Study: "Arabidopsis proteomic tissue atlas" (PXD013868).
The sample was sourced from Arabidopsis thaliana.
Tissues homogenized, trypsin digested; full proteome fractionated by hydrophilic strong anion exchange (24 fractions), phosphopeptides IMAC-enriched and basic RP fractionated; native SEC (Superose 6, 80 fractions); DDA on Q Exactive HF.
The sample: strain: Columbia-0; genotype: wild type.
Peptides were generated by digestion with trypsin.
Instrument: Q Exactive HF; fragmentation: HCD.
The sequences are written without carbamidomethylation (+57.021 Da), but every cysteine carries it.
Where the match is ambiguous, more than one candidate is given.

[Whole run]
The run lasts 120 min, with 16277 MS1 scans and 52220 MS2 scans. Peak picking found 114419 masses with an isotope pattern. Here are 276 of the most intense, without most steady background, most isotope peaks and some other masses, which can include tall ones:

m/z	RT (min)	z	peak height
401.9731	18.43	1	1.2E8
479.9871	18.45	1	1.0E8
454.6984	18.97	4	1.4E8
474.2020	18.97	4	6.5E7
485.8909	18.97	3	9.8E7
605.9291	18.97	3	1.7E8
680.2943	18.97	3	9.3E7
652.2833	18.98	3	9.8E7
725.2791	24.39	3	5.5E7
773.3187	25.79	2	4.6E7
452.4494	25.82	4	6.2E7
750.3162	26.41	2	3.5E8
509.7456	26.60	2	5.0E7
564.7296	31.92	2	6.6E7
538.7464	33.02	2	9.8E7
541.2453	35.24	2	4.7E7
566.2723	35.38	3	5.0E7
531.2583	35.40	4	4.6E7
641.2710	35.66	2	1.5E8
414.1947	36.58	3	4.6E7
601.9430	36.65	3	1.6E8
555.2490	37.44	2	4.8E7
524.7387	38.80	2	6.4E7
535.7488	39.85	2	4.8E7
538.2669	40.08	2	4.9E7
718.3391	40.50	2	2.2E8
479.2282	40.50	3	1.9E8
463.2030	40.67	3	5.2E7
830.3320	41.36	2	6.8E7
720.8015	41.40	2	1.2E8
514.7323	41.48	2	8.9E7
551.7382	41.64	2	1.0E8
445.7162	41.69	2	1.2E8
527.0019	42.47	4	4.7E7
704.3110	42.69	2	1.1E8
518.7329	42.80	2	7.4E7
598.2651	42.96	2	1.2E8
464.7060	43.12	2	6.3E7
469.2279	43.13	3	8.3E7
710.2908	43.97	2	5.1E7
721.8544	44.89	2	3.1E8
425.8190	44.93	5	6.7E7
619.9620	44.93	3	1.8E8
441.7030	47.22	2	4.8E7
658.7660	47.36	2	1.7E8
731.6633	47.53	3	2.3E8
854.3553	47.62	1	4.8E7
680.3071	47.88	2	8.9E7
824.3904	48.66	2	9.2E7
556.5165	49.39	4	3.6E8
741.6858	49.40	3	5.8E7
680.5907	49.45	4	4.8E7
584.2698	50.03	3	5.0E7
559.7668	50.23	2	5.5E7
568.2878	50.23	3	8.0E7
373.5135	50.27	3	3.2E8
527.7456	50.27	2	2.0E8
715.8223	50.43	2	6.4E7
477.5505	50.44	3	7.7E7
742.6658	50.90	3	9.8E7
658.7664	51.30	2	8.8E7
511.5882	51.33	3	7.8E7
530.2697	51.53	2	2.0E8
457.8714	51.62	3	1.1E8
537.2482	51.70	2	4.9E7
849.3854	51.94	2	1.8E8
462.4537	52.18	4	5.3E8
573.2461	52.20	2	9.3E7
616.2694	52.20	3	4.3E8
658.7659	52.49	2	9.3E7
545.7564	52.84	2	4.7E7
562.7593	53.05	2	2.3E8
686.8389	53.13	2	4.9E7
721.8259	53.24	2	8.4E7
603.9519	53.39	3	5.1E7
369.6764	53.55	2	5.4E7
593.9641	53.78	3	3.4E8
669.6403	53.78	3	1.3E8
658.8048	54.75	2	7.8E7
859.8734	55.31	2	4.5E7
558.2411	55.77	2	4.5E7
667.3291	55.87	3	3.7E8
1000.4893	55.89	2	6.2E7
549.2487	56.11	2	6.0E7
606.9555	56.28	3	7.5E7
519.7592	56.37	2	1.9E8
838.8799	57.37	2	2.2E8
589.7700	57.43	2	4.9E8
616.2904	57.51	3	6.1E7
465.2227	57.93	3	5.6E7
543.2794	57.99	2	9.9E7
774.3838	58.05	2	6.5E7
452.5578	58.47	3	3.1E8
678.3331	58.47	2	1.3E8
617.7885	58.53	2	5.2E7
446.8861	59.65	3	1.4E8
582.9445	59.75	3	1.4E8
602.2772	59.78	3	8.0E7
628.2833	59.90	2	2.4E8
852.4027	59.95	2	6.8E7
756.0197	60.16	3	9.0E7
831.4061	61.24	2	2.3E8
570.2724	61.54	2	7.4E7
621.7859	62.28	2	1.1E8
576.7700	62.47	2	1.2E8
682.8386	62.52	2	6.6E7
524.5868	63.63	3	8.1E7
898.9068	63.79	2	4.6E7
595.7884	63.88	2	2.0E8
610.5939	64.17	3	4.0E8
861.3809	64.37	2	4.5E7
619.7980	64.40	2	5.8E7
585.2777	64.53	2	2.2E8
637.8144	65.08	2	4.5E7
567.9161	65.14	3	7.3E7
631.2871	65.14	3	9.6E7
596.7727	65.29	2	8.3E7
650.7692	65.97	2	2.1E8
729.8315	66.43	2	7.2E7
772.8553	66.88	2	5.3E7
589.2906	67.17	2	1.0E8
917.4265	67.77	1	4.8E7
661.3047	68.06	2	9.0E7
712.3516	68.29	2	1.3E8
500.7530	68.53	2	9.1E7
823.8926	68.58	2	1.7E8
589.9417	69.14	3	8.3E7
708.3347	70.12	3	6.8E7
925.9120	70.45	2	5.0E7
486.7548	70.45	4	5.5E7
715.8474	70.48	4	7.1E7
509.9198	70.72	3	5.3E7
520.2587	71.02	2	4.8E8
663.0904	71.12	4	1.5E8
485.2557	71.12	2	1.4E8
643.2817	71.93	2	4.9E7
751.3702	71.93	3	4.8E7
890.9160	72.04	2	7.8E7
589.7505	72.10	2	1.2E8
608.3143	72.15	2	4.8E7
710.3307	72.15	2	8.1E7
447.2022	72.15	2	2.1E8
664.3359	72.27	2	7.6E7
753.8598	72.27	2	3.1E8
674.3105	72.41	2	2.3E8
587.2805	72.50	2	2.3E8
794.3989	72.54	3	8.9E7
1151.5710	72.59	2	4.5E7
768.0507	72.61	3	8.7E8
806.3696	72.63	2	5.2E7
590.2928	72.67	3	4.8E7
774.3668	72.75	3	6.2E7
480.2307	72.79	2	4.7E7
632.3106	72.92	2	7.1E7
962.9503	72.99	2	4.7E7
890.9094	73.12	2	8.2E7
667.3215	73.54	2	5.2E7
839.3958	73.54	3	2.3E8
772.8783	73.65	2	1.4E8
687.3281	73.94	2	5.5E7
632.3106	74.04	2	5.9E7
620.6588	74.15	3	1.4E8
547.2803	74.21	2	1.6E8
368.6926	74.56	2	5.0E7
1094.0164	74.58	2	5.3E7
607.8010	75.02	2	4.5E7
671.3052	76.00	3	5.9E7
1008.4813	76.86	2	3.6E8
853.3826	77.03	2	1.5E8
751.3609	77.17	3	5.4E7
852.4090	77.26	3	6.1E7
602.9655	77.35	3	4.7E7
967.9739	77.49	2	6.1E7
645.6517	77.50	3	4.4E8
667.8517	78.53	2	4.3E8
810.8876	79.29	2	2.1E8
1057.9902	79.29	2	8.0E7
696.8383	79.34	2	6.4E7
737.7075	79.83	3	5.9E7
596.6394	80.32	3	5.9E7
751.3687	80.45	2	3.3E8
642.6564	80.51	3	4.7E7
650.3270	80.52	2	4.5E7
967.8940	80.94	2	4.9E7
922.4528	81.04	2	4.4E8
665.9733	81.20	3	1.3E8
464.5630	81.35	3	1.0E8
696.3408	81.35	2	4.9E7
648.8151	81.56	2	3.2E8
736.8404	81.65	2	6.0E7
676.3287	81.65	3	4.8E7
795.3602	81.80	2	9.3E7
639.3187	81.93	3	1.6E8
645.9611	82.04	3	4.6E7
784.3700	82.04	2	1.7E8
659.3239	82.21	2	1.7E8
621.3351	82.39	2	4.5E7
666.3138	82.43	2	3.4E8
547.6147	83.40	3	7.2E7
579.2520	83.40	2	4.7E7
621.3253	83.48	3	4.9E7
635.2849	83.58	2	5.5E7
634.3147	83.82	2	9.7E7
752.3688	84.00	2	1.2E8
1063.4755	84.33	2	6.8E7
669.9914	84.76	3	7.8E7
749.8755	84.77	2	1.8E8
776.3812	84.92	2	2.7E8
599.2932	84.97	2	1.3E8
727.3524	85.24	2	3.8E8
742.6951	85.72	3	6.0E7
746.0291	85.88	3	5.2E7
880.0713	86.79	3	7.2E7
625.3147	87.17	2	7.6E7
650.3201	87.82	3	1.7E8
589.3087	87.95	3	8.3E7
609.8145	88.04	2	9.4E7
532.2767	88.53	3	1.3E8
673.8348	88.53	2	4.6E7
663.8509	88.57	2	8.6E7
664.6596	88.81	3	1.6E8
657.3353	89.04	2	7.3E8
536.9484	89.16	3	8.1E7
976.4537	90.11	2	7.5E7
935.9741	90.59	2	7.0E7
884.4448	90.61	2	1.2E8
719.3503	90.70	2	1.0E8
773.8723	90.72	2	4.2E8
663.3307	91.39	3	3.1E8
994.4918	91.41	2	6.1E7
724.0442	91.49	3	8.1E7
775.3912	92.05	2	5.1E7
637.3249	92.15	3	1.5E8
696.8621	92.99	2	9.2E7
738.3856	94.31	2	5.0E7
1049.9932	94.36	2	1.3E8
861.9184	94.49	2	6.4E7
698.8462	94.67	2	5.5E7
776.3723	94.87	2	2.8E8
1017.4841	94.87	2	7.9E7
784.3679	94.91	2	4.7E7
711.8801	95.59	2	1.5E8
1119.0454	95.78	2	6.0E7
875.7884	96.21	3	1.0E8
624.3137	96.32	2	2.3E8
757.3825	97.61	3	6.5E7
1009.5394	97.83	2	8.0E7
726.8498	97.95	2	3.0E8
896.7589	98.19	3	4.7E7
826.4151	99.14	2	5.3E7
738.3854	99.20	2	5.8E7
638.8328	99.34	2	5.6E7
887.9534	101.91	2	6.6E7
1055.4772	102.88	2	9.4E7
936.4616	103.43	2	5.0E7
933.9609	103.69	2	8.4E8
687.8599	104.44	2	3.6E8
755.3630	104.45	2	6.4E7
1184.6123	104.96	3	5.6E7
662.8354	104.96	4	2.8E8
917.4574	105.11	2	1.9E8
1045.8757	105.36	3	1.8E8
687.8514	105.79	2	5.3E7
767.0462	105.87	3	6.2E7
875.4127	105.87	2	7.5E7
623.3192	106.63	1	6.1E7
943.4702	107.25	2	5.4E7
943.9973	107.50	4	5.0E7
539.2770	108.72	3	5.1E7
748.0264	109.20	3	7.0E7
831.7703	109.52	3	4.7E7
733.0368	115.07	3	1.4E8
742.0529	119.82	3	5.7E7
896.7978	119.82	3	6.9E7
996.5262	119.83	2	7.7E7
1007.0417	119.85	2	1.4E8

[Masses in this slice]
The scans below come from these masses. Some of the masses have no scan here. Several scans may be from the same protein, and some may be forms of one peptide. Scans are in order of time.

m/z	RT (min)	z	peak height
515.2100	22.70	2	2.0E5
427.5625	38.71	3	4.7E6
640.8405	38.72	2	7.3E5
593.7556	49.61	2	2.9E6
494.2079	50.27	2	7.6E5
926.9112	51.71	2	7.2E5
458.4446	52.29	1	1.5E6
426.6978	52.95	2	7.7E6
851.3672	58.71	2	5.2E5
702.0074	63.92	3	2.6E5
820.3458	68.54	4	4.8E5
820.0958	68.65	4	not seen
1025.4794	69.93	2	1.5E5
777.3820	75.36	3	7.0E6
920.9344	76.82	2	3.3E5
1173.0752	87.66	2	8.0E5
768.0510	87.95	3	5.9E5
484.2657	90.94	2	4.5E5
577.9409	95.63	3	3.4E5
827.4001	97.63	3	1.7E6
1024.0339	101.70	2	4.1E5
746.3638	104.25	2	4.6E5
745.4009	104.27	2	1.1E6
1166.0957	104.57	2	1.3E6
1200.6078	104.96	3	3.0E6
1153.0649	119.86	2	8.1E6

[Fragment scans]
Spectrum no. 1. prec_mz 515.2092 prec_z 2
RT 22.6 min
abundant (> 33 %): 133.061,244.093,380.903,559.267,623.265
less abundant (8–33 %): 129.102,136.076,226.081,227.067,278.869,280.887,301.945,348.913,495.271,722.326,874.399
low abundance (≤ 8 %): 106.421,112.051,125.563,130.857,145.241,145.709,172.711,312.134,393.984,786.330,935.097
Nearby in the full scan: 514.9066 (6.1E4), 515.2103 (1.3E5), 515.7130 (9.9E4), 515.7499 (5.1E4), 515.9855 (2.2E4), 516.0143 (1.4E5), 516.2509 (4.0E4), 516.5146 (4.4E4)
Fragment matches: {"y5": 623.265, "y5^2": 312.134, "y6": 786.330, "b2": 244.093, "y5-64": 559.267, "y6-64": 722.326, "b2-18": 226.081, "b2-17": 227.067, "immonium Y": 136.076}
Candidate peptides:
1) DQYPM(+15.99)M(+15.99)GR | 0.35
Protein: Oleosin 18.5 kDa (At4g25140, P29525), if the peptide is right

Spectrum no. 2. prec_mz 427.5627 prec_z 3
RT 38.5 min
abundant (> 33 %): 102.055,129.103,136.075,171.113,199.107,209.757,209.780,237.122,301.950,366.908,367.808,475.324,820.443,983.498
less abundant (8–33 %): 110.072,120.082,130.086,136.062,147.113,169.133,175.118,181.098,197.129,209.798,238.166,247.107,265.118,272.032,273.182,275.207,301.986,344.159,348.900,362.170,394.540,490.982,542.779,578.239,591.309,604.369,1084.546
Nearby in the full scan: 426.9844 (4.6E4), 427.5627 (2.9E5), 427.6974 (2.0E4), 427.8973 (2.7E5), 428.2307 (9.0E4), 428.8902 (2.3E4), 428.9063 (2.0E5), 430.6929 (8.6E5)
Fragment matches: {"y1": 147.113, "y2": 275.207, "y4": 475.324, "y4^2": 238.166, "y5": 604.369, "y7": 820.443, "y8": 983.498, "y9": 1084.546, "y9^2": 542.779, "y10^2": 591.309, "y10^3": 394.540, "b2": 197.129, "y1-18": 129.103, "y1-17": 130.086, "a2": 169.133, "int PTY-18": 344.159, "int PTY": 362.170, "immonium E": 102.055, "immonium Y": 136.075}
Candidate peptides:
1) VPTYSEESLKK | 0.99
Protein: Cysteine proteinase RD21A (RD21A, P43297)

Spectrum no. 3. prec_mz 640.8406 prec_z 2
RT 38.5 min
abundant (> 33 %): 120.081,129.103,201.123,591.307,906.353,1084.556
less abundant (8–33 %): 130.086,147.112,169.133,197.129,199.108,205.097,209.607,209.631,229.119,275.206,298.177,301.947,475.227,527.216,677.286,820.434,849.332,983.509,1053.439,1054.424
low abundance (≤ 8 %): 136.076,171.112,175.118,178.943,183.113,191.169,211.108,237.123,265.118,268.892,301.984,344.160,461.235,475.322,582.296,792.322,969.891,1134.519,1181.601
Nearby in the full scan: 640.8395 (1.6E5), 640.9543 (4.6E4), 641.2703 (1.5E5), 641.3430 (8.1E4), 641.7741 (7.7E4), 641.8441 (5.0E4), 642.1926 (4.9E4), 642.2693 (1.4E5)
Same neutral mass as scan 2, at another charge and at about the same time. Recurring here: scan 2's b2, y1, y2, y4, y7, y8, y9 and y10^2.
Fragment matches: {"y1": 147.112, "y2": 275.206, "y4": 475.322, "y7": 820.434, "y8": 983.509, "y9": 1084.556, "y10": 1181.601, "y10^2": 591.307, "b2": 197.129, "b3": 298.177, "b4": 461.235, "y1-18": 129.103, "y1-17": 130.086, "y10-18^2": 582.296, "a2": 169.133, "int PT-28": 171.112, "int SL-18": 183.113, "int PT": 199.108, "int SL": 201.123, "int TY-28": 237.123, "int TY": 265.118, "immonium Y": 136.076}
Candidate peptides:
1) VPTYSEESLKK | 0.99
Protein: Cysteine proteinase RD21A (RD21A, P43297)

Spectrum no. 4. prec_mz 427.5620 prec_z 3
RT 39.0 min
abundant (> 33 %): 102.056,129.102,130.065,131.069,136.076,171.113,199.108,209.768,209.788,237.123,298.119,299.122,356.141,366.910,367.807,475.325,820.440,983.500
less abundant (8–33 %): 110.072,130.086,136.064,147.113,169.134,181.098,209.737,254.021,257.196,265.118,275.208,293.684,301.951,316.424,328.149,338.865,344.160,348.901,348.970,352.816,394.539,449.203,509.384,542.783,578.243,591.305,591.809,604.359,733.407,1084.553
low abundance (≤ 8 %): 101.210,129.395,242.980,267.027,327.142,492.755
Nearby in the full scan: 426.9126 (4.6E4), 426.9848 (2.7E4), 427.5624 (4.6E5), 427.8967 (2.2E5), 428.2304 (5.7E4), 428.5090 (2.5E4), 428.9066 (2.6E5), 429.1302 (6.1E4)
Same precursor as scan 2. The peaks in common include scan 2's y4, y5, y7, y8, y9, y9^2, y10^2 and y10^3.
Fragment matches: {"y1": 147.113, "y2": 275.208, "y4": 475.325, "y5": 604.359, "y6": 733.407, "y7": 820.440, "y8": 983.500, "y9": 1084.553, "y9^2": 542.783, "y10^2": 591.305, "y10^3": 394.539, "y1-18": 129.102, "y1-17": 130.086, "y2-18": 257.196, "y5-18^2": 293.684, "a2": 169.134, "int PTYS": 449.203, "int PTYSE": 578.243, "immonium E": 102.056, "immonium Y": 136.076, "y10^2 13C": 591.809}
Candidate peptides:
1) VPTYSEESLKK | 0.99
Protein: Cysteine proteinase RD21A (RD21A, P43297)

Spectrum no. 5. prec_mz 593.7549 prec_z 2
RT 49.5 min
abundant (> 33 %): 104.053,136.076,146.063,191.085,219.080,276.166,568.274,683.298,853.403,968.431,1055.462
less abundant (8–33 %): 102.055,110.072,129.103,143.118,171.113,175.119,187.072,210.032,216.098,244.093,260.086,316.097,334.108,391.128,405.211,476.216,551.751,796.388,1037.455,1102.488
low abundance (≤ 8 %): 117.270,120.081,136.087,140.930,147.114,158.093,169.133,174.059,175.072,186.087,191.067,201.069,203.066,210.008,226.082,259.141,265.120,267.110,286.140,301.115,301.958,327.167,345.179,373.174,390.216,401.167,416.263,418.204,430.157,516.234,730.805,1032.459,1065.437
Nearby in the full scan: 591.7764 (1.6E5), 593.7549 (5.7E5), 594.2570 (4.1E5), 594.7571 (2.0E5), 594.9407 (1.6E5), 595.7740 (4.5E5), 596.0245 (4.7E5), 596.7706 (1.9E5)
Fragment matches: {"y1": 175.119, "y2": 276.166, "y3": 405.211, "y4": 568.274, "y5": 683.298, "y6": 796.388, "y7": 853.403, "y8": 968.431, "y9": 1055.462, "b2": 219.080, "b3": 334.108, "b4": 391.128, "y1-17": 158.093, "y2-17": 259.141, "y7-18^2": 418.204, "y9-18": 1037.455, "b2-18": 201.069, "b3-18": 316.097, "a2": 191.085, "int GL-28": 143.118, "int GL": 171.113, "int SD-28": 175.072, "int SD": 203.066, "int SDG": 260.086, "int DGL": 286.140, "int SDGL": 373.174, "int DGLD": 401.167, "immonium E": 102.055, "immonium M": 104.053, "immonium Y": 136.076}
Candidate peptides:
1) MSDGLDYETR | 0.99
Protein: 5'-nucleotidase (At2g38680, F4ITW1)

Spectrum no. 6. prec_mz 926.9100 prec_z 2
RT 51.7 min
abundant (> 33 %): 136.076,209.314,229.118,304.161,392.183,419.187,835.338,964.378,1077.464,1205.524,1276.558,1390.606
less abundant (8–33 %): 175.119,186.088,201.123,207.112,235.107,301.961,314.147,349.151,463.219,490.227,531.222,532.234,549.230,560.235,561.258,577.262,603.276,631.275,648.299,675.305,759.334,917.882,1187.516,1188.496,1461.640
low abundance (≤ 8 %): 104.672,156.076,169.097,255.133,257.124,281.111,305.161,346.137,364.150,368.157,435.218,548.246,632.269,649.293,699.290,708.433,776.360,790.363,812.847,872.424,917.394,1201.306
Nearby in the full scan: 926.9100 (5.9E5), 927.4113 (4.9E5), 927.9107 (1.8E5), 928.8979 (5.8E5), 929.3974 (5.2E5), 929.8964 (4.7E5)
Fragment matches: {"y1": 175.119, "y2": 304.161, "y3": 419.187, "y4": 490.227, "y5": 561.258, "y6": 675.305, "y7": 835.338, "y8": 964.378, "y9": 1077.464, "y10": 1205.524, "y11": 1276.558, "y12": 1390.606, "y13": 1461.640, "y14^2": 812.847, "b2": 229.118, "b3": 392.183, "b4": 463.219, "b5": 577.262, "b6": 648.299, "b7": 776.360, "y10-18": 1187.516, "y10-17": 1188.496, "b5-17": 560.235, "b6-17": 631.275, "b7-17": 759.334, "b8-17": 872.424, "a2": 201.123, "int AN": 186.088, "int YA-28": 207.112, "int YA": 235.107, "int ANA": 257.124, "int NAQ": 314.147, "int EYA-18": 346.137, "int YAN": 349.151, "int EYA": 364.150, "int QLEC": 531.222, "immonium Y": 136.076}
Candidate peptides:
1) VEYANAQLECNAADER | 0.99
Protein: Protein BLISTER (BLI, Q9LIQ9)

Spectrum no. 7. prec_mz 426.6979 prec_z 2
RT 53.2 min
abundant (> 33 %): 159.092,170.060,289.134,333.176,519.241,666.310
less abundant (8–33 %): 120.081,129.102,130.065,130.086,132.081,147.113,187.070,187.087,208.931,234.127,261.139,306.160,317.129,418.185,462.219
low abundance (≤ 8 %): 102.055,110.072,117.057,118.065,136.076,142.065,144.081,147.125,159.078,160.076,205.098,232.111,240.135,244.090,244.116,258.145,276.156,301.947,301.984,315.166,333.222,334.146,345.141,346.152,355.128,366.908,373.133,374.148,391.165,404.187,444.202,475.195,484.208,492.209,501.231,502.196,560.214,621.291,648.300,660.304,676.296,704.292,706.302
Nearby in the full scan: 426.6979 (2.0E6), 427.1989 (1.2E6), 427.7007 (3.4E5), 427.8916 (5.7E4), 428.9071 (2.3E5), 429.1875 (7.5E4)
Fragment matches: {"y1": 147.113, "y2": 276.156, "y3": 333.176, "y4": 462.219, "y5": 519.241, "y6": 666.310, "y1-18": 129.102, "y1-17": 130.086, "y2-18": 258.145, "y3-18": 315.166, "y5-18": 501.231, "y6-18": 648.300, "a2": 306.160, "prec-17^2": 418.185, "int GE-28": 159.078, "int GE": 187.070, "int FG": 205.098, "int GEGE": 373.133, "immonium E": 102.055, "immonium F": 120.081, "immonium W": 159.092}
Candidate peptides:
1) WFGEGEK | 0.98
Protein: AAA+ ATPase domain-containing protein (At4g02480, A0A178UYB6)

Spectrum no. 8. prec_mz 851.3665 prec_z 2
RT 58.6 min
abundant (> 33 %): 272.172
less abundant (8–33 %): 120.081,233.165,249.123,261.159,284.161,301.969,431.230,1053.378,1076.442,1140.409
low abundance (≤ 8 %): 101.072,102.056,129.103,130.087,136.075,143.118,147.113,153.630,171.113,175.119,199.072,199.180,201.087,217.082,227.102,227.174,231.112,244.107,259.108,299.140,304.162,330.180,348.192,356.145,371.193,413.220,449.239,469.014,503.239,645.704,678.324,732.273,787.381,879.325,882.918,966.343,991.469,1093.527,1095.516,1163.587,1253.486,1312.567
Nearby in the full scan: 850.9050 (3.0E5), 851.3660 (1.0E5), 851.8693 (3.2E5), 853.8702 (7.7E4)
Fragment matches: {"y1": 175.119, "y2": 272.172, "y6": 732.273, "y8": 966.343, "y9": 1053.378, "y10": 1140.409, "y11": 1253.486, "b2": 261.159, "b3": 348.192, "b4": 449.239, "b3-18": 330.180, "b4-18": 431.230, "a2": 233.165, "immonium F": 120.081}
Candidate peptides:
1) FLSTLSSSM(+15.99)DDDDPR | 0.99
Protein: E3 ubiquitin-protein ligase PRT6 (PRT6, F4KCC2)

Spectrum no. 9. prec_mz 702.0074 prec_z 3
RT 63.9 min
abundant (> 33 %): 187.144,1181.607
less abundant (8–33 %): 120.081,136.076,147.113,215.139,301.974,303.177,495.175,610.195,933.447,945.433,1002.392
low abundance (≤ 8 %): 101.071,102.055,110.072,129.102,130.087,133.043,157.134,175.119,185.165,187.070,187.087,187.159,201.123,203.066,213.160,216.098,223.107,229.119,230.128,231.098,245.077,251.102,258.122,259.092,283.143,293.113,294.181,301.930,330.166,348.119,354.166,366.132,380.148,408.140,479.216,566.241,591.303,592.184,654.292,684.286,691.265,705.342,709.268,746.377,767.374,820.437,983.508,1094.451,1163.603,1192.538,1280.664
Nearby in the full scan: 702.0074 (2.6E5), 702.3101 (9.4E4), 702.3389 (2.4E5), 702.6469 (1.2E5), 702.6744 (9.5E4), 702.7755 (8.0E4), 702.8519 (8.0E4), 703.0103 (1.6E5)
Compared with scan 3, the neutral mass is about 823.33 Da heavier. The peaks in common include that scan's y1, y7, y8, y10 and y10^2.
Fragment matches: {"y1": 147.113, "y7": 820.437, "y8": 983.508, "y10": 1181.607, "y10^2": 591.303, "y11": 1280.664, "y16^2": 945.433, "b2": 215.139, "b3": 330.166, "y1-18": 129.102, "y1-17": 130.087, "y10-18": 1163.603, "a2": 187.144, "int SL": 201.123, "int DS": 203.066, "int SY-28": 223.107, "int ID": 229.119, "int EE-28": 231.098, "int ED": 245.077, "int SY": 251.102, "int EE": 259.092, "int YE": 293.113, "int DSY-18": 348.119, "int DSY": 366.132, "int SYE": 380.148, "int YED": 408.140, "int IDSY": 479.216, "int DSYE": 495.175, "immonium E": 102.055, "immonium Y": 136.076}
Candidate peptides:
1) TIDSYEDVPTYSEESLKK | 0.90
Protein: Cysteine proteinase RD21A (RD21A, P43297)

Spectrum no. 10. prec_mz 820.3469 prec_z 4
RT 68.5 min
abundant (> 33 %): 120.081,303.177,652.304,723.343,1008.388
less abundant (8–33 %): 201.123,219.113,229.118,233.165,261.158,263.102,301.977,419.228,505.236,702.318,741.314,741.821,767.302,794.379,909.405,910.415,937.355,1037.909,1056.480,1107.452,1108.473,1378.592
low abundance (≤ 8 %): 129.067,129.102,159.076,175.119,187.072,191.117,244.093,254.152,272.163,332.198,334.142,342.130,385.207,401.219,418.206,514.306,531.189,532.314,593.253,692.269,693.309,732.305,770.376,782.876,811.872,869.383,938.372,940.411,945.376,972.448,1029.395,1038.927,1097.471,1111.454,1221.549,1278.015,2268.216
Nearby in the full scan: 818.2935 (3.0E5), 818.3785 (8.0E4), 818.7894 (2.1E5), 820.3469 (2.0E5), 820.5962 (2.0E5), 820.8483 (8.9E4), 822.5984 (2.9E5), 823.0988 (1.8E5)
Fragment matches: {"y1": 175.119, "y2": 303.177, "y3": 418.206, "y4": 505.236, "y5": 652.304, "y6": 723.343, "y7": 794.379, "y8": 909.405, "y9": 1056.480, "b2": 129.067, "b3": 244.093, "b8": 767.302, "b12": 1107.452, "b20^2": 945.376, "b22^2": 1037.909, "b22^3": 692.269, "b23^2": 1111.454, "b23^3": 741.314, "b26^2": 1278.015, "b22-17^2": 1029.395, "int AS": 159.076, "int EG": 187.072, "int AF-28": 191.117, "int AF": 219.113, "int FD": 263.102, "int FDA": 334.142, "immonium F": 120.081, "y8 13C": 910.415}
Candidate peptides:
1) AGDNNASHPEGGNGGSHQSDQGFFDAAFSDQR isolated at M+1 | 0.90
Protein: non-specific serine/threonine protein kinase (RAF11, F4HVH9)

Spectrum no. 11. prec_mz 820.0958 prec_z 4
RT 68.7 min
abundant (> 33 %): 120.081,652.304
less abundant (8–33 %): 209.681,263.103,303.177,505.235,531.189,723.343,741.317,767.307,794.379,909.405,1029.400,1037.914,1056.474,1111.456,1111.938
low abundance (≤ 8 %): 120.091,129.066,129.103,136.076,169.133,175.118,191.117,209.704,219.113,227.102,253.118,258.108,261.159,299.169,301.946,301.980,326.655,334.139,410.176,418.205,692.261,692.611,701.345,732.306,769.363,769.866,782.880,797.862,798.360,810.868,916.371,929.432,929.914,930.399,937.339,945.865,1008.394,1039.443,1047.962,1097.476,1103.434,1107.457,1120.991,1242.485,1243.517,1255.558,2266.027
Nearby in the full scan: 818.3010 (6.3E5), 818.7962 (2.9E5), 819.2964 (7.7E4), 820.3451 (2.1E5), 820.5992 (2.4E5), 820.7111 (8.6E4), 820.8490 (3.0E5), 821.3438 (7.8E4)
Fragment matches: {"y1": 175.118, "y2": 303.177, "y3": 418.205, "y4": 505.235, "y4^2": 253.118, "y5": 652.304, "y5^2": 326.655, "y6": 723.343, "y7": 794.379, "y8": 909.405, "y9": 1056.474, "b2": 129.066, "b8": 767.307, "b22^2": 1037.914, "b23^2": 1111.456, "b25^2": 1242.485, "y9-17": 1039.443, "b22-17^2": 1029.400, "int AF-28": 191.117, "int AF": 219.113, "int PE": 227.102, "int DAA": 258.108, "int FD": 263.103, "int FDA": 334.139, "int NASH": 410.176, "immonium F": 120.081}
Candidate peptides:
1) AGDNNASHPEGGNGGSHQSDQGFFDAAFSDQR | 0.90
Protein: non-specific serine/threonine protein kinase (RAF11, F4HVH9)

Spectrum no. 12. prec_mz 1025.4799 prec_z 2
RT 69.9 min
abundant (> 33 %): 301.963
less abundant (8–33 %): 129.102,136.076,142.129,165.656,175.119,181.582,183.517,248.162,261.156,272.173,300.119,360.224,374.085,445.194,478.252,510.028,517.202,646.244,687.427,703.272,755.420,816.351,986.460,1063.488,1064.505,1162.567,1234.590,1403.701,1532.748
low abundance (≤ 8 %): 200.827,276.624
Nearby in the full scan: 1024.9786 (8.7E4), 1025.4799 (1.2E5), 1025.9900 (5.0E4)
Fragment matches: {"y2": 248.162, "y4": 478.252, "y9": 1063.488, "y10": 1162.567, "y13": 1403.701, "y14": 1532.748, "b4": 517.202, "b5": 646.244, "b6": 703.272, "b7": 816.351, "b9": 986.460, "y1-18": 129.102, "immonium Y": 136.076}
Candidate peptides:
1) TYDHEGLAVSSTYFTETK isolated at M+1 | 0.90
Protein: Glutamate NMDA receptor subunit epsilon-1, putative (DUF3598) (BFA1, F4J1U2)

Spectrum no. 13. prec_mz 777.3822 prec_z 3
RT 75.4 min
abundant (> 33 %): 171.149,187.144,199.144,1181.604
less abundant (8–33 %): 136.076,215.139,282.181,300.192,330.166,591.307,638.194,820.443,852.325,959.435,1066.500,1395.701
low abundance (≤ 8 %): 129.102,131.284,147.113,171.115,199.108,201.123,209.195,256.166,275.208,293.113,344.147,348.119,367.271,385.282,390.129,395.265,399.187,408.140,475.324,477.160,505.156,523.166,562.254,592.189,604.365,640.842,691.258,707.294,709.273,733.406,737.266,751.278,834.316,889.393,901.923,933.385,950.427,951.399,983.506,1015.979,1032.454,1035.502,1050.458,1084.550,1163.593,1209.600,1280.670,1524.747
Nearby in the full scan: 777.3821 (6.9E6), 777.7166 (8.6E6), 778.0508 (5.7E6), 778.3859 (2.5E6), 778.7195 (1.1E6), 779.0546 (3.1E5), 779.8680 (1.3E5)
Compared with scan 9, this peptide measures about 226.12 Da heavier. The peaks in common include scan 9's y1, y7, y8, y10, y10^2 and y11.
Fragment matches: {"y1": 147.113, "y2": 275.208, "y4": 475.324, "y5": 604.365, "y6": 733.406, "y7": 820.443, "y8": 983.506, "y9": 1084.550, "y10": 1181.604, "y10^2": 591.307, "y11": 1280.670, "y11^2": 640.842, "y12": 1395.701, "y13": 1524.747, "y15^2": 901.923, "y16^2": 959.435, "y17^2": 1015.979, "y18^2": 1066.500, "b2": 199.144, "b3": 300.192, "b9": 1050.458, "y1-18": 129.102, "y10-18": 1163.593, "y16-18^2": 950.427, "b3-18": 282.181, "b4-18": 395.265, "b9-18": 1032.454, "a2": 171.149, "int TI-28": 187.144, "int PT": 199.108, "int VT": 201.123, "int TI": 215.139, "int YE": 293.113, "int TID": 330.166, "int IDS(+27.99)": 344.147, "int S(+27.99)YE-18": 390.129, "int S(+27.99)YE": 408.140, "int DS(+27.99)YE": 523.166, "immonium Y": 136.076}
Candidate peptides:
1) VVTIDS(+27.99)YEDVPTYSEESLKK | 0.85
Protein: Cysteine proteinase RD21A (RD21A, P43297)

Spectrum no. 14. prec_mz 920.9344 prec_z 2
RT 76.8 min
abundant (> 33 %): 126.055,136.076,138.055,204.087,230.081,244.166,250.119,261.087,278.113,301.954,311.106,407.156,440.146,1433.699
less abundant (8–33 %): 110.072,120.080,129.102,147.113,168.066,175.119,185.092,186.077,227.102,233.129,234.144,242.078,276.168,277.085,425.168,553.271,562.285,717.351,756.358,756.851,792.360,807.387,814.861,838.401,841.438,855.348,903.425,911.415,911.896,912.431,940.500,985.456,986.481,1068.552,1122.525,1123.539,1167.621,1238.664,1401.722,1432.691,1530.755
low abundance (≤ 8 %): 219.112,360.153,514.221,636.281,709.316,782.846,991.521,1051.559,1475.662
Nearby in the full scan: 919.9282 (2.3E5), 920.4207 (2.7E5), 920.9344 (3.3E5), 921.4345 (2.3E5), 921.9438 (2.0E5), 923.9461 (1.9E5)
Fragment matches: {"y1": 147.113, "y2": 234.144, "y7": 841.438, "y8": 940.500, "y9": 1068.552, "y10": 1167.621, "y11": 1238.664, "y12": 1401.722, "y13": 1530.755, "b2": 311.106, "b3": 440.146, "y1-18": 129.102, "b6-64": 709.316, "prec-17^2": 912.431, "immonium Y": 136.076}
Candidate peptides:
1) YM(+15.99)EYAVQVETYTLSK | 0.99
Protein: ATP-citrate synthase beta chain protein 1 (ACLB-1, Q9C522)

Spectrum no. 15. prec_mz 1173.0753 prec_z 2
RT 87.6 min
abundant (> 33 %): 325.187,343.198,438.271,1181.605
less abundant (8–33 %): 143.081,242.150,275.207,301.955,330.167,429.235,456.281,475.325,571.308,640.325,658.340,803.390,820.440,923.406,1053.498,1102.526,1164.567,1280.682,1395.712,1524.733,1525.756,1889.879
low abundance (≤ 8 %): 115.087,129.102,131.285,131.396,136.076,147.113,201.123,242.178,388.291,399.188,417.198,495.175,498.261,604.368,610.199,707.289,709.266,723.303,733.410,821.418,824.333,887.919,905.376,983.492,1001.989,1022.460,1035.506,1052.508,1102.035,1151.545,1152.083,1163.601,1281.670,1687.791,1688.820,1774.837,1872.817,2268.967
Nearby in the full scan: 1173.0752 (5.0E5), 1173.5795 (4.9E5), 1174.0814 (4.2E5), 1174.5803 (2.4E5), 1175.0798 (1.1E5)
Compared with scan 13, this peptide measures about 15.01 Da heavier. The peaks in common include that scan's y5, y6, y7, y8, y10, y11, y12 and y13.
Fragment matches: {"y1": 147.113, "y2": 275.207, "y3": 388.291, "y4": 475.325, "y5": 604.368, "y6": 733.410, "y7": 820.440, "y8": 983.492, "y10": 1181.605, "y11": 1280.682, "y12": 1395.712, "y13": 1524.733, "y14": 1687.791, "y15": 1774.837, "y15^2": 887.919, "y16": 1889.879, "y17^2": 1001.989, "y18^2": 1052.508, "y19^2": 1102.035, "b1": 143.081, "b2": 242.150, "b3": 343.198, "b4": 456.281, "b5": 571.308, "b6": 658.340, "y1-18": 129.102, "y10-18": 1163.601, "y16-17": 1872.817, "b3-18": 325.187, "b4-18": 438.271, "b6-18": 640.325, "b7-18": 803.390, "a1": 115.087, "prec-17^2": 1164.567, "int VT": 201.123, "int TID": 330.167, "int TIDS": 417.198, "int VTID": 429.235, "int DSYE": 495.175, "int PTYSEE": 707.289, "immonium Y": 136.076}
Candidate peptides:
1) (+43.01)-VVTIDSYEDVPTYSEESLKK | 0.90
Protein: Cysteine proteinase RD21A (RD21A, P43297)

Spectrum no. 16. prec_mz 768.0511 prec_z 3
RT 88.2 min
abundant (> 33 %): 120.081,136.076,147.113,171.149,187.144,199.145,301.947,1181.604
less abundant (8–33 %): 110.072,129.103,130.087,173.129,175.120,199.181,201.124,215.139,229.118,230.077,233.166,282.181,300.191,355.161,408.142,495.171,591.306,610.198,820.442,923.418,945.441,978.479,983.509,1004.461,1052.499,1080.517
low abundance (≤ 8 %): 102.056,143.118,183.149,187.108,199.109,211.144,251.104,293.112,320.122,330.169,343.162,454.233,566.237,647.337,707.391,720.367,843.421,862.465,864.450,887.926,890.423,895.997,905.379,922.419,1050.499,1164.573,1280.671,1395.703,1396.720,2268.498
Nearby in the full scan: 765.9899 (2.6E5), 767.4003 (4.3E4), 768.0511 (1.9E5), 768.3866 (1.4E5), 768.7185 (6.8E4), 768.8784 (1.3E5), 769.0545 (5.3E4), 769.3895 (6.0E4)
Against scan 13, this peptide measures about 27.99 Da lighter. Recurring here: that scan's b3, y1, y7, y8, y10, y10^2, y11 and y12. Moved by the same mass, divided by the ion's charge: that scan's y15^2 to 887.926, y16^2 to 945.441, y18^2 to 1052.499.
Fragment matches: {"y1": 147.113, "y7": 820.442, "y8": 983.509, "y10": 1181.604, "y10^2": 591.306, "y11": 1280.671, "y12": 1395.703, "y15^2": 887.926, "y16^2": 945.441, "y18^2": 1052.499, "b2": 199.145, "b3": 300.191, "y1-18": 129.103, "y1-17": 130.087, "y10-17": 1164.573, "b3-18": 282.181, "b9-18": 1004.461, "a2": 171.149, "int VT-28": 173.129, "int TI-28": 187.144, "int PT": 199.109, "int VT": 201.124, "int TI": 215.139, "int ID": 229.118, "int SY": 251.104, "int YE": 293.112, "int TID": 330.169, "int YED": 408.142, "int DSYE": 495.171, "immonium E": 102.056, "immonium Y": 136.076}
Candidate peptides:
1) VVTIDSYEDVPTYSEESLKK | 0.99
Protein: Cysteine proteinase RD21A (RD21A, P43297)

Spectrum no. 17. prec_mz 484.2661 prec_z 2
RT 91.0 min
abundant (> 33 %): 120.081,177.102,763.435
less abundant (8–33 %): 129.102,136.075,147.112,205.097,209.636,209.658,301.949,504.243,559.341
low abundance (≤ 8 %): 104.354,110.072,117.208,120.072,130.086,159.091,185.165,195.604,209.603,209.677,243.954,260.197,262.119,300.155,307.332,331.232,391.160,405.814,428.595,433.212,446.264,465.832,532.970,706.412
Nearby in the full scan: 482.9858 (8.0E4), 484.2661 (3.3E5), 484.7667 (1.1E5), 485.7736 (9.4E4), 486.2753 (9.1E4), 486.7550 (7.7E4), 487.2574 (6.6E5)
Fragment matches: {"y1": 147.112, "y2": 260.197, "y3": 331.232, "y4": 446.264, "y5": 559.341, "y6": 706.412, "y7": 763.435, "b2": 205.097, "b3": 262.119, "y1-18": 129.102, "y1-17": 130.086, "a2": 177.102, "int IDA": 300.155, "immonium F": 120.081}
Candidate peptides:
1) GFGFIDAIK | 0.99
Protein: Peroxidase 3 (PER3, O23044)

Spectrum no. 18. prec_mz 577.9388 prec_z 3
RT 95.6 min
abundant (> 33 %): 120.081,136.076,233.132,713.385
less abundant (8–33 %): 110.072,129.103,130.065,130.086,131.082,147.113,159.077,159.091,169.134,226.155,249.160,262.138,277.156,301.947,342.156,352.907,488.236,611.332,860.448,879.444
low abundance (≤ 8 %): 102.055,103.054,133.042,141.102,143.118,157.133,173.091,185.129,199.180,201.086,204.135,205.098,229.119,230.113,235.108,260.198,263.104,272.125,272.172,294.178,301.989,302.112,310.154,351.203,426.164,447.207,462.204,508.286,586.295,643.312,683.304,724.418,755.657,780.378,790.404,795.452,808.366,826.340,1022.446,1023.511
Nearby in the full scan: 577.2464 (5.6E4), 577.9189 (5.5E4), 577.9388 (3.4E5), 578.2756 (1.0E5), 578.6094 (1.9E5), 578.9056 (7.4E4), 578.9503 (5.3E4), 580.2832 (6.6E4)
Fragment matches: {"y1": 147.113, "y2": 262.138, "y4": 488.236, "y6": 713.385, "y7": 860.448, "y8": 1023.511, "y10^2": 643.312, "b3": 447.207, "y1-18": 129.103, "y1-17": 130.086, "b6-64": 808.366, "a2": 233.132, "int PK": 226.155, "int DF-28": 235.108, "int DF": 263.104, "int WD": 302.112, "int DFY": 426.164, "immonium E": 102.055, "immonium F": 120.081, "immonium Y": 136.076, "immonium W": 159.091}
Candidate peptides:
1) M(+15.99)LWDFYFPKPEDK | 0.80
Protein: E3 ubiquitin-protein ligase PRT6 (PRT6, F4KCC2), if the peptide is right
Probable co-eluting peptide: SAAEALGLVHW/2 at m/z 577.30, with b2 159.077, y1 205.098, b3 230.113, y2 342.156, y5 611.332, y6 724.418, y7 795.452

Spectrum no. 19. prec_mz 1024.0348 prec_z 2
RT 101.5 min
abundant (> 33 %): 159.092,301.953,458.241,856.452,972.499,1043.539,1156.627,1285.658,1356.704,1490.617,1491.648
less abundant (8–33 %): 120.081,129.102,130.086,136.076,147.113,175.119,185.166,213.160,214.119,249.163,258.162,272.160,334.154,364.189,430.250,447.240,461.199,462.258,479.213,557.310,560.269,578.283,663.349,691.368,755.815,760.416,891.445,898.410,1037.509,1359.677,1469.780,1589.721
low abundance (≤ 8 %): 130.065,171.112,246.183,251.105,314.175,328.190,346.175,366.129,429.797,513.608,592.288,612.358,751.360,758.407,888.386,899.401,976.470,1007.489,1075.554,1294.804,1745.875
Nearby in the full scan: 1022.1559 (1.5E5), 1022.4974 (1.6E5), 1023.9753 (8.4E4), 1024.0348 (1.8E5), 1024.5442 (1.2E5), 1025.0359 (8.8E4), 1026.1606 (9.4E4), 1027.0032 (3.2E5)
Fragment matches: {"y1": 147.113, "y4": 462.258, "y7": 760.416, "y9": 972.499, "y10": 1043.539, "y11": 1156.627, "y12": 1285.658, "y13": 1356.704, "y14": 1469.780, "b2": 213.160, "b3": 328.190, "b5": 578.283, "b6": 691.368, "b8": 891.445, "b10": 1075.554, "y1-18": 129.102, "y1-17": 130.086, "b5-18": 560.269, "a2": 185.166, "int SYL-18": 346.175, "int SYL": 364.189, "int DSY": 366.129, "int DSYL": 479.213, "immonium Y": 136.076}
Candidate peptides:
1) LVDSYLAEIAPDANLDLSK | 0.99
Protein: BTB/POZ domain-containing protein At5g48800 (At5g48800, Q9FKB6)

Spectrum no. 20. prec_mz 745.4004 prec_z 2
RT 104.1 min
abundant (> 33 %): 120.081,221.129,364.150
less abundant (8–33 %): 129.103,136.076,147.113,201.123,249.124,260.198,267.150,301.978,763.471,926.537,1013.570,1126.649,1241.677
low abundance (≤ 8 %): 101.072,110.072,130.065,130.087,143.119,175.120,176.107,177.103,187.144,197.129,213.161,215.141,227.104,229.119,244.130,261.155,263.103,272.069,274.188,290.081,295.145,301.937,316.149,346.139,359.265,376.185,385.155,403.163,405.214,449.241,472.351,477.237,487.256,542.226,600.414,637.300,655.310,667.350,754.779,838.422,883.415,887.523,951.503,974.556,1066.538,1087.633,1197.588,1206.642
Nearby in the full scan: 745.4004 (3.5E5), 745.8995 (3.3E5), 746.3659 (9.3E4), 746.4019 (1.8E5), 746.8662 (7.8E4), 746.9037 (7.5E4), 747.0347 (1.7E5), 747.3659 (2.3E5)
Fragment matches: {"y1": 147.113, "y2": 260.198, "y3": 359.265, "y4": 472.351, "y5": 600.414, "y6": 763.471, "y7": 926.537, "y8": 1013.570, "y9": 1126.649, "y10": 1241.677, "b2": 249.124, "b3": 364.150, "b4": 477.237, "y1-18": 129.103, "y1-17": 130.087, "b3-18": 346.139, "a2": 221.129, "a4": 449.241, "int LS": 201.123, "int LV": 213.161, "int DL": 229.119, "int FD": 263.103, "int DLS": 316.149, "int FDL": 376.185, "int YQL": 405.214, "int SYYQ": 542.226, "immonium Q": 101.072, "immonium F": 120.081, "immonium Y": 136.076}
Candidate peptides:
1) TFDLSYYQLVLK | 0.99
Protein: Peroxidase 3 (PER3, O23044)

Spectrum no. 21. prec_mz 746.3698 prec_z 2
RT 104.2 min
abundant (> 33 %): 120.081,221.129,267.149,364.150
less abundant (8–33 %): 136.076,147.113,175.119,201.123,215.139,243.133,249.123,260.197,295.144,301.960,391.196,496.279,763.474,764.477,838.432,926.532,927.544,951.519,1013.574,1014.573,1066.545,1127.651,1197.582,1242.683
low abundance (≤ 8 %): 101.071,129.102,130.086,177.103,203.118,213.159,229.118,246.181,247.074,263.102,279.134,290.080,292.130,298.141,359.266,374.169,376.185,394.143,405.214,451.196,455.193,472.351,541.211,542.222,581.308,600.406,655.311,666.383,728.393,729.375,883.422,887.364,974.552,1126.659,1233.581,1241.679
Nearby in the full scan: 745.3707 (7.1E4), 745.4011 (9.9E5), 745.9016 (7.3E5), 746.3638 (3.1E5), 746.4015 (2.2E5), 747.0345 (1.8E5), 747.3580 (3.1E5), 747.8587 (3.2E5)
Fragment matches: {"y1": 147.113, "y2": 246.181, "y4": 496.279, "y6": 666.383, "y8": 838.432, "y9": 951.519, "y10": 1066.545, "y11": 1197.582, "b2": 295.144, "b4": 541.211, "y1-18": 129.102, "y1-17": 130.086, "a2": 267.149, "int FMD": 394.143, "immonium F": 120.081, "immonium Y": 136.076}
Candidate peptides:
1) FFMDLGDAVSYVK | 0.90
Protein: hypothetical protein (AT9943_LOCUS22881, A0A7G2FIB1)
Probable co-eluting peptide: TFDLSYYQLVLK/2 at m/z 745.40, with b2 249.123, y2 260.197, y3 359.266, b3 364.150, y4 472.351, y5 600.406, y6 763.474, y7 926.532, y8 1013.574, y9 1126.659, y10 1241.679

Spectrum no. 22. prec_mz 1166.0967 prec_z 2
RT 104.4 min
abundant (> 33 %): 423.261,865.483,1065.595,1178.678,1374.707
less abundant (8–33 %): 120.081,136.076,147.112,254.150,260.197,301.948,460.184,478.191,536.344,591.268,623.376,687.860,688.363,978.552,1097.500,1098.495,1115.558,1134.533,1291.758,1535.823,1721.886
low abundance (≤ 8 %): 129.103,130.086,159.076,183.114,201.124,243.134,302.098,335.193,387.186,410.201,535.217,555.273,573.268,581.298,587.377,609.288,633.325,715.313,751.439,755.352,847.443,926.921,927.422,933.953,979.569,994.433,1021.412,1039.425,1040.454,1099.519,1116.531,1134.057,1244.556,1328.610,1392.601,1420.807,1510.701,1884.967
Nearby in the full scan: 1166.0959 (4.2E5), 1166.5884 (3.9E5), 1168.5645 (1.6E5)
Fragment matches: {"y1": 147.112, "y2": 260.197, "y3": 423.261, "y4": 536.344, "y5": 623.376, "y6": 751.439, "y7": 865.483, "y8": 978.552, "y9": 1065.595, "y10": 1178.678, "y11": 1291.758, "y12": 1420.807, "y13": 1535.823, "y15": 1721.886, "y16": 1884.967, "b2": 201.124, "b6": 609.288, "b10": 1039.425, "y1-18": 129.103, "y1-17": 130.086, "b2-18": 183.114, "b3-18": 254.150, "b6-18": 591.268, "b10-18": 1021.412, "int SA": 159.076, "int EL": 243.134, "int GED": 302.098, "immonium Y": 136.076}
Candidate peptides:
1) LSASSYGEDELLSLNQSLYIK isolated at M+1 | 0.99
Protein: Glutamate NMDA receptor subunit epsilon-1, putative (DUF3598) (BFA1, F4J1U2)

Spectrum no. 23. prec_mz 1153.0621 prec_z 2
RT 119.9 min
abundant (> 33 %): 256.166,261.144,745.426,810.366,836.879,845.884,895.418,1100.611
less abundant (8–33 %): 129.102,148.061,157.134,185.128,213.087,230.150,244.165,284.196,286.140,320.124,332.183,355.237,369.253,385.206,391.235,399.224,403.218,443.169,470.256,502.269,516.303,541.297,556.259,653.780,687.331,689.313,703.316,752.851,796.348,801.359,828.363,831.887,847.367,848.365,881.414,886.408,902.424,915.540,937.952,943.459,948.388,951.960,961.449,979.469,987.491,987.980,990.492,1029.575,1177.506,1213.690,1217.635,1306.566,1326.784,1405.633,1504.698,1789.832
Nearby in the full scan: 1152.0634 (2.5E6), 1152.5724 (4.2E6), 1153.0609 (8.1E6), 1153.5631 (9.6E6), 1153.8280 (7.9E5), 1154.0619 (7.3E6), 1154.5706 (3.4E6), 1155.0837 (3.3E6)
Fragment matches: {"y1": 148.061, "y2": 261.144, "y3": 332.183, "y4": 403.218, "y5": 516.303, "b2": 230.150, "b7": 687.331, "b8": 847.367, "b11": 1177.506, "b12": 1306.566, "b12^2": 653.780, "b13": 1405.633, "b13^2": 703.316, "b14": 1504.698, "b14^2": 752.851, "b15^2": 810.366, "b16^2": 845.884, "b17": 1789.832, "b17^2": 895.418, "b18^2": 951.960, "y4-18": 385.206, "b15-18^2": 801.359, "b16-18^2": 836.879, "b17-18^2": 886.408, "int IA-28": 157.134, "int IA": 185.128, "int IAA": 256.166, "int AVI": 284.196, "int DLG": 286.140, "int AVIA": 355.237, "int DAVI": 399.224}
Candidate peptides:
1) TKDLGGDCTTQEVVDAVIAALE | 0.99
Protein: Isocitrate dehydrogenase [NAD] regulatory subunit 3, mitochondrial (IDH3, O81796)

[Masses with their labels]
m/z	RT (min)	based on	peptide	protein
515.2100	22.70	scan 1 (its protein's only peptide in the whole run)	DQYPM(+15.99)M(+15.99)GR (only a guess)	At4g25140, if the peptide is right (rests on one peptide)
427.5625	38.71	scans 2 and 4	VPTYSEESLKK	RD21A
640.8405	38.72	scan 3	VPTYSEESLKK	RD21A
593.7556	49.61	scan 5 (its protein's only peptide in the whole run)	MSDGLDYETR	5'-nucleotidase (F4ITW1) (rests on one peptide)
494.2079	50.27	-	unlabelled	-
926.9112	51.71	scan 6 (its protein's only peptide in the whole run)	VEYANAQLECNAADER	BLI (rests on one peptide)
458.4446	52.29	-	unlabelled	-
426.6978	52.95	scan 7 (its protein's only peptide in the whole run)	WFGEGEK	AAA+ ATPase domain-containing protein (A0A178UYB6) (rests on one peptide)
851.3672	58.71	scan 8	FLSTLSSSM(+15.99)DDDDPR	PRT6
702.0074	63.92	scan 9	TIDSYEDVPTYSEESLKK	RD21A
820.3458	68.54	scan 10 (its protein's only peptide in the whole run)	AGDNNASHPEGGNGGSHQSDQGFFDAAFSDQR isolated at M+1	RAF11 (rests on one peptide)
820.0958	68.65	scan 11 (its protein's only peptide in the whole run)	AGDNNASHPEGGNGGSHQSDQGFFDAAFSDQR	RAF11 (rests on one peptide)
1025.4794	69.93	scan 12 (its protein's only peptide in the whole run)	TYDHEGLAVSSTYFTETK isolated at M+1	BFA1 (rests on one peptide)
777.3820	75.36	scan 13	VVTIDS(+27.99)YEDVPTYSEESLKK	RD21A
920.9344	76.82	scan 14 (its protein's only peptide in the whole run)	YM(+15.99)EYAVQVETYTLSK	ACLB-1 (rests on one peptide)
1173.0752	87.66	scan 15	(+43.01)-VVTIDSYEDVPTYSEESLKK	RD21A
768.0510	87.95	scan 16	VVTIDSYEDVPTYSEESLKK	RD21A
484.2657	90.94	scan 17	GFGFIDAIK	PER3
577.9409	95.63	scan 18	M(+15.99)LWDFYFPKPEDK (uncertain)	PRT6, if the peptide is right
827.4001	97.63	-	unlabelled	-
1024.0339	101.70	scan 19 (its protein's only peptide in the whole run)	LVDSYLAEIAPDANLDLSK	At5g48800 (rests on one peptide)
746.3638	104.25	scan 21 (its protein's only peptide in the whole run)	FFMDLGDAVSYVK	hypothetical protein (A0A7G2FIB1) (rests on one peptide)
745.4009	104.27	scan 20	TFDLSYYQLVLK	PER3
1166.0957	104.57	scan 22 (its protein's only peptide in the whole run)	LSASSYGEDELLSLNQSLYIK isolated at M+1	BFA1 (rests on one peptide)
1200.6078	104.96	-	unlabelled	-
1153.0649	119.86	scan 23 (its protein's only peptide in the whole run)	TKDLGGDCTTQEVVDAVIAALE	IDH3 (rests on one peptide)

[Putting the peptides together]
- Scans 2, 3, 4, 9, 13, 15 and 16: 3 peptides of Cysteine proteinase RD21A (RD21A, P43297). These scans cover residues 242-261 of its 462 residues.
- Scans 12 and 22: 2 peptides of Glutamate NMDA receptor subunit epsilon-1, putative (DUF3598) (BFA1, F4J1U2). These scans cover residues 94-114 and 378-395 of its 396 residues.
- Scans 17 and 20: 2 peptides of Peroxidase 3 (PER3, O23044). These scans cover residues 98-106 and 250-261 of its 326 residues.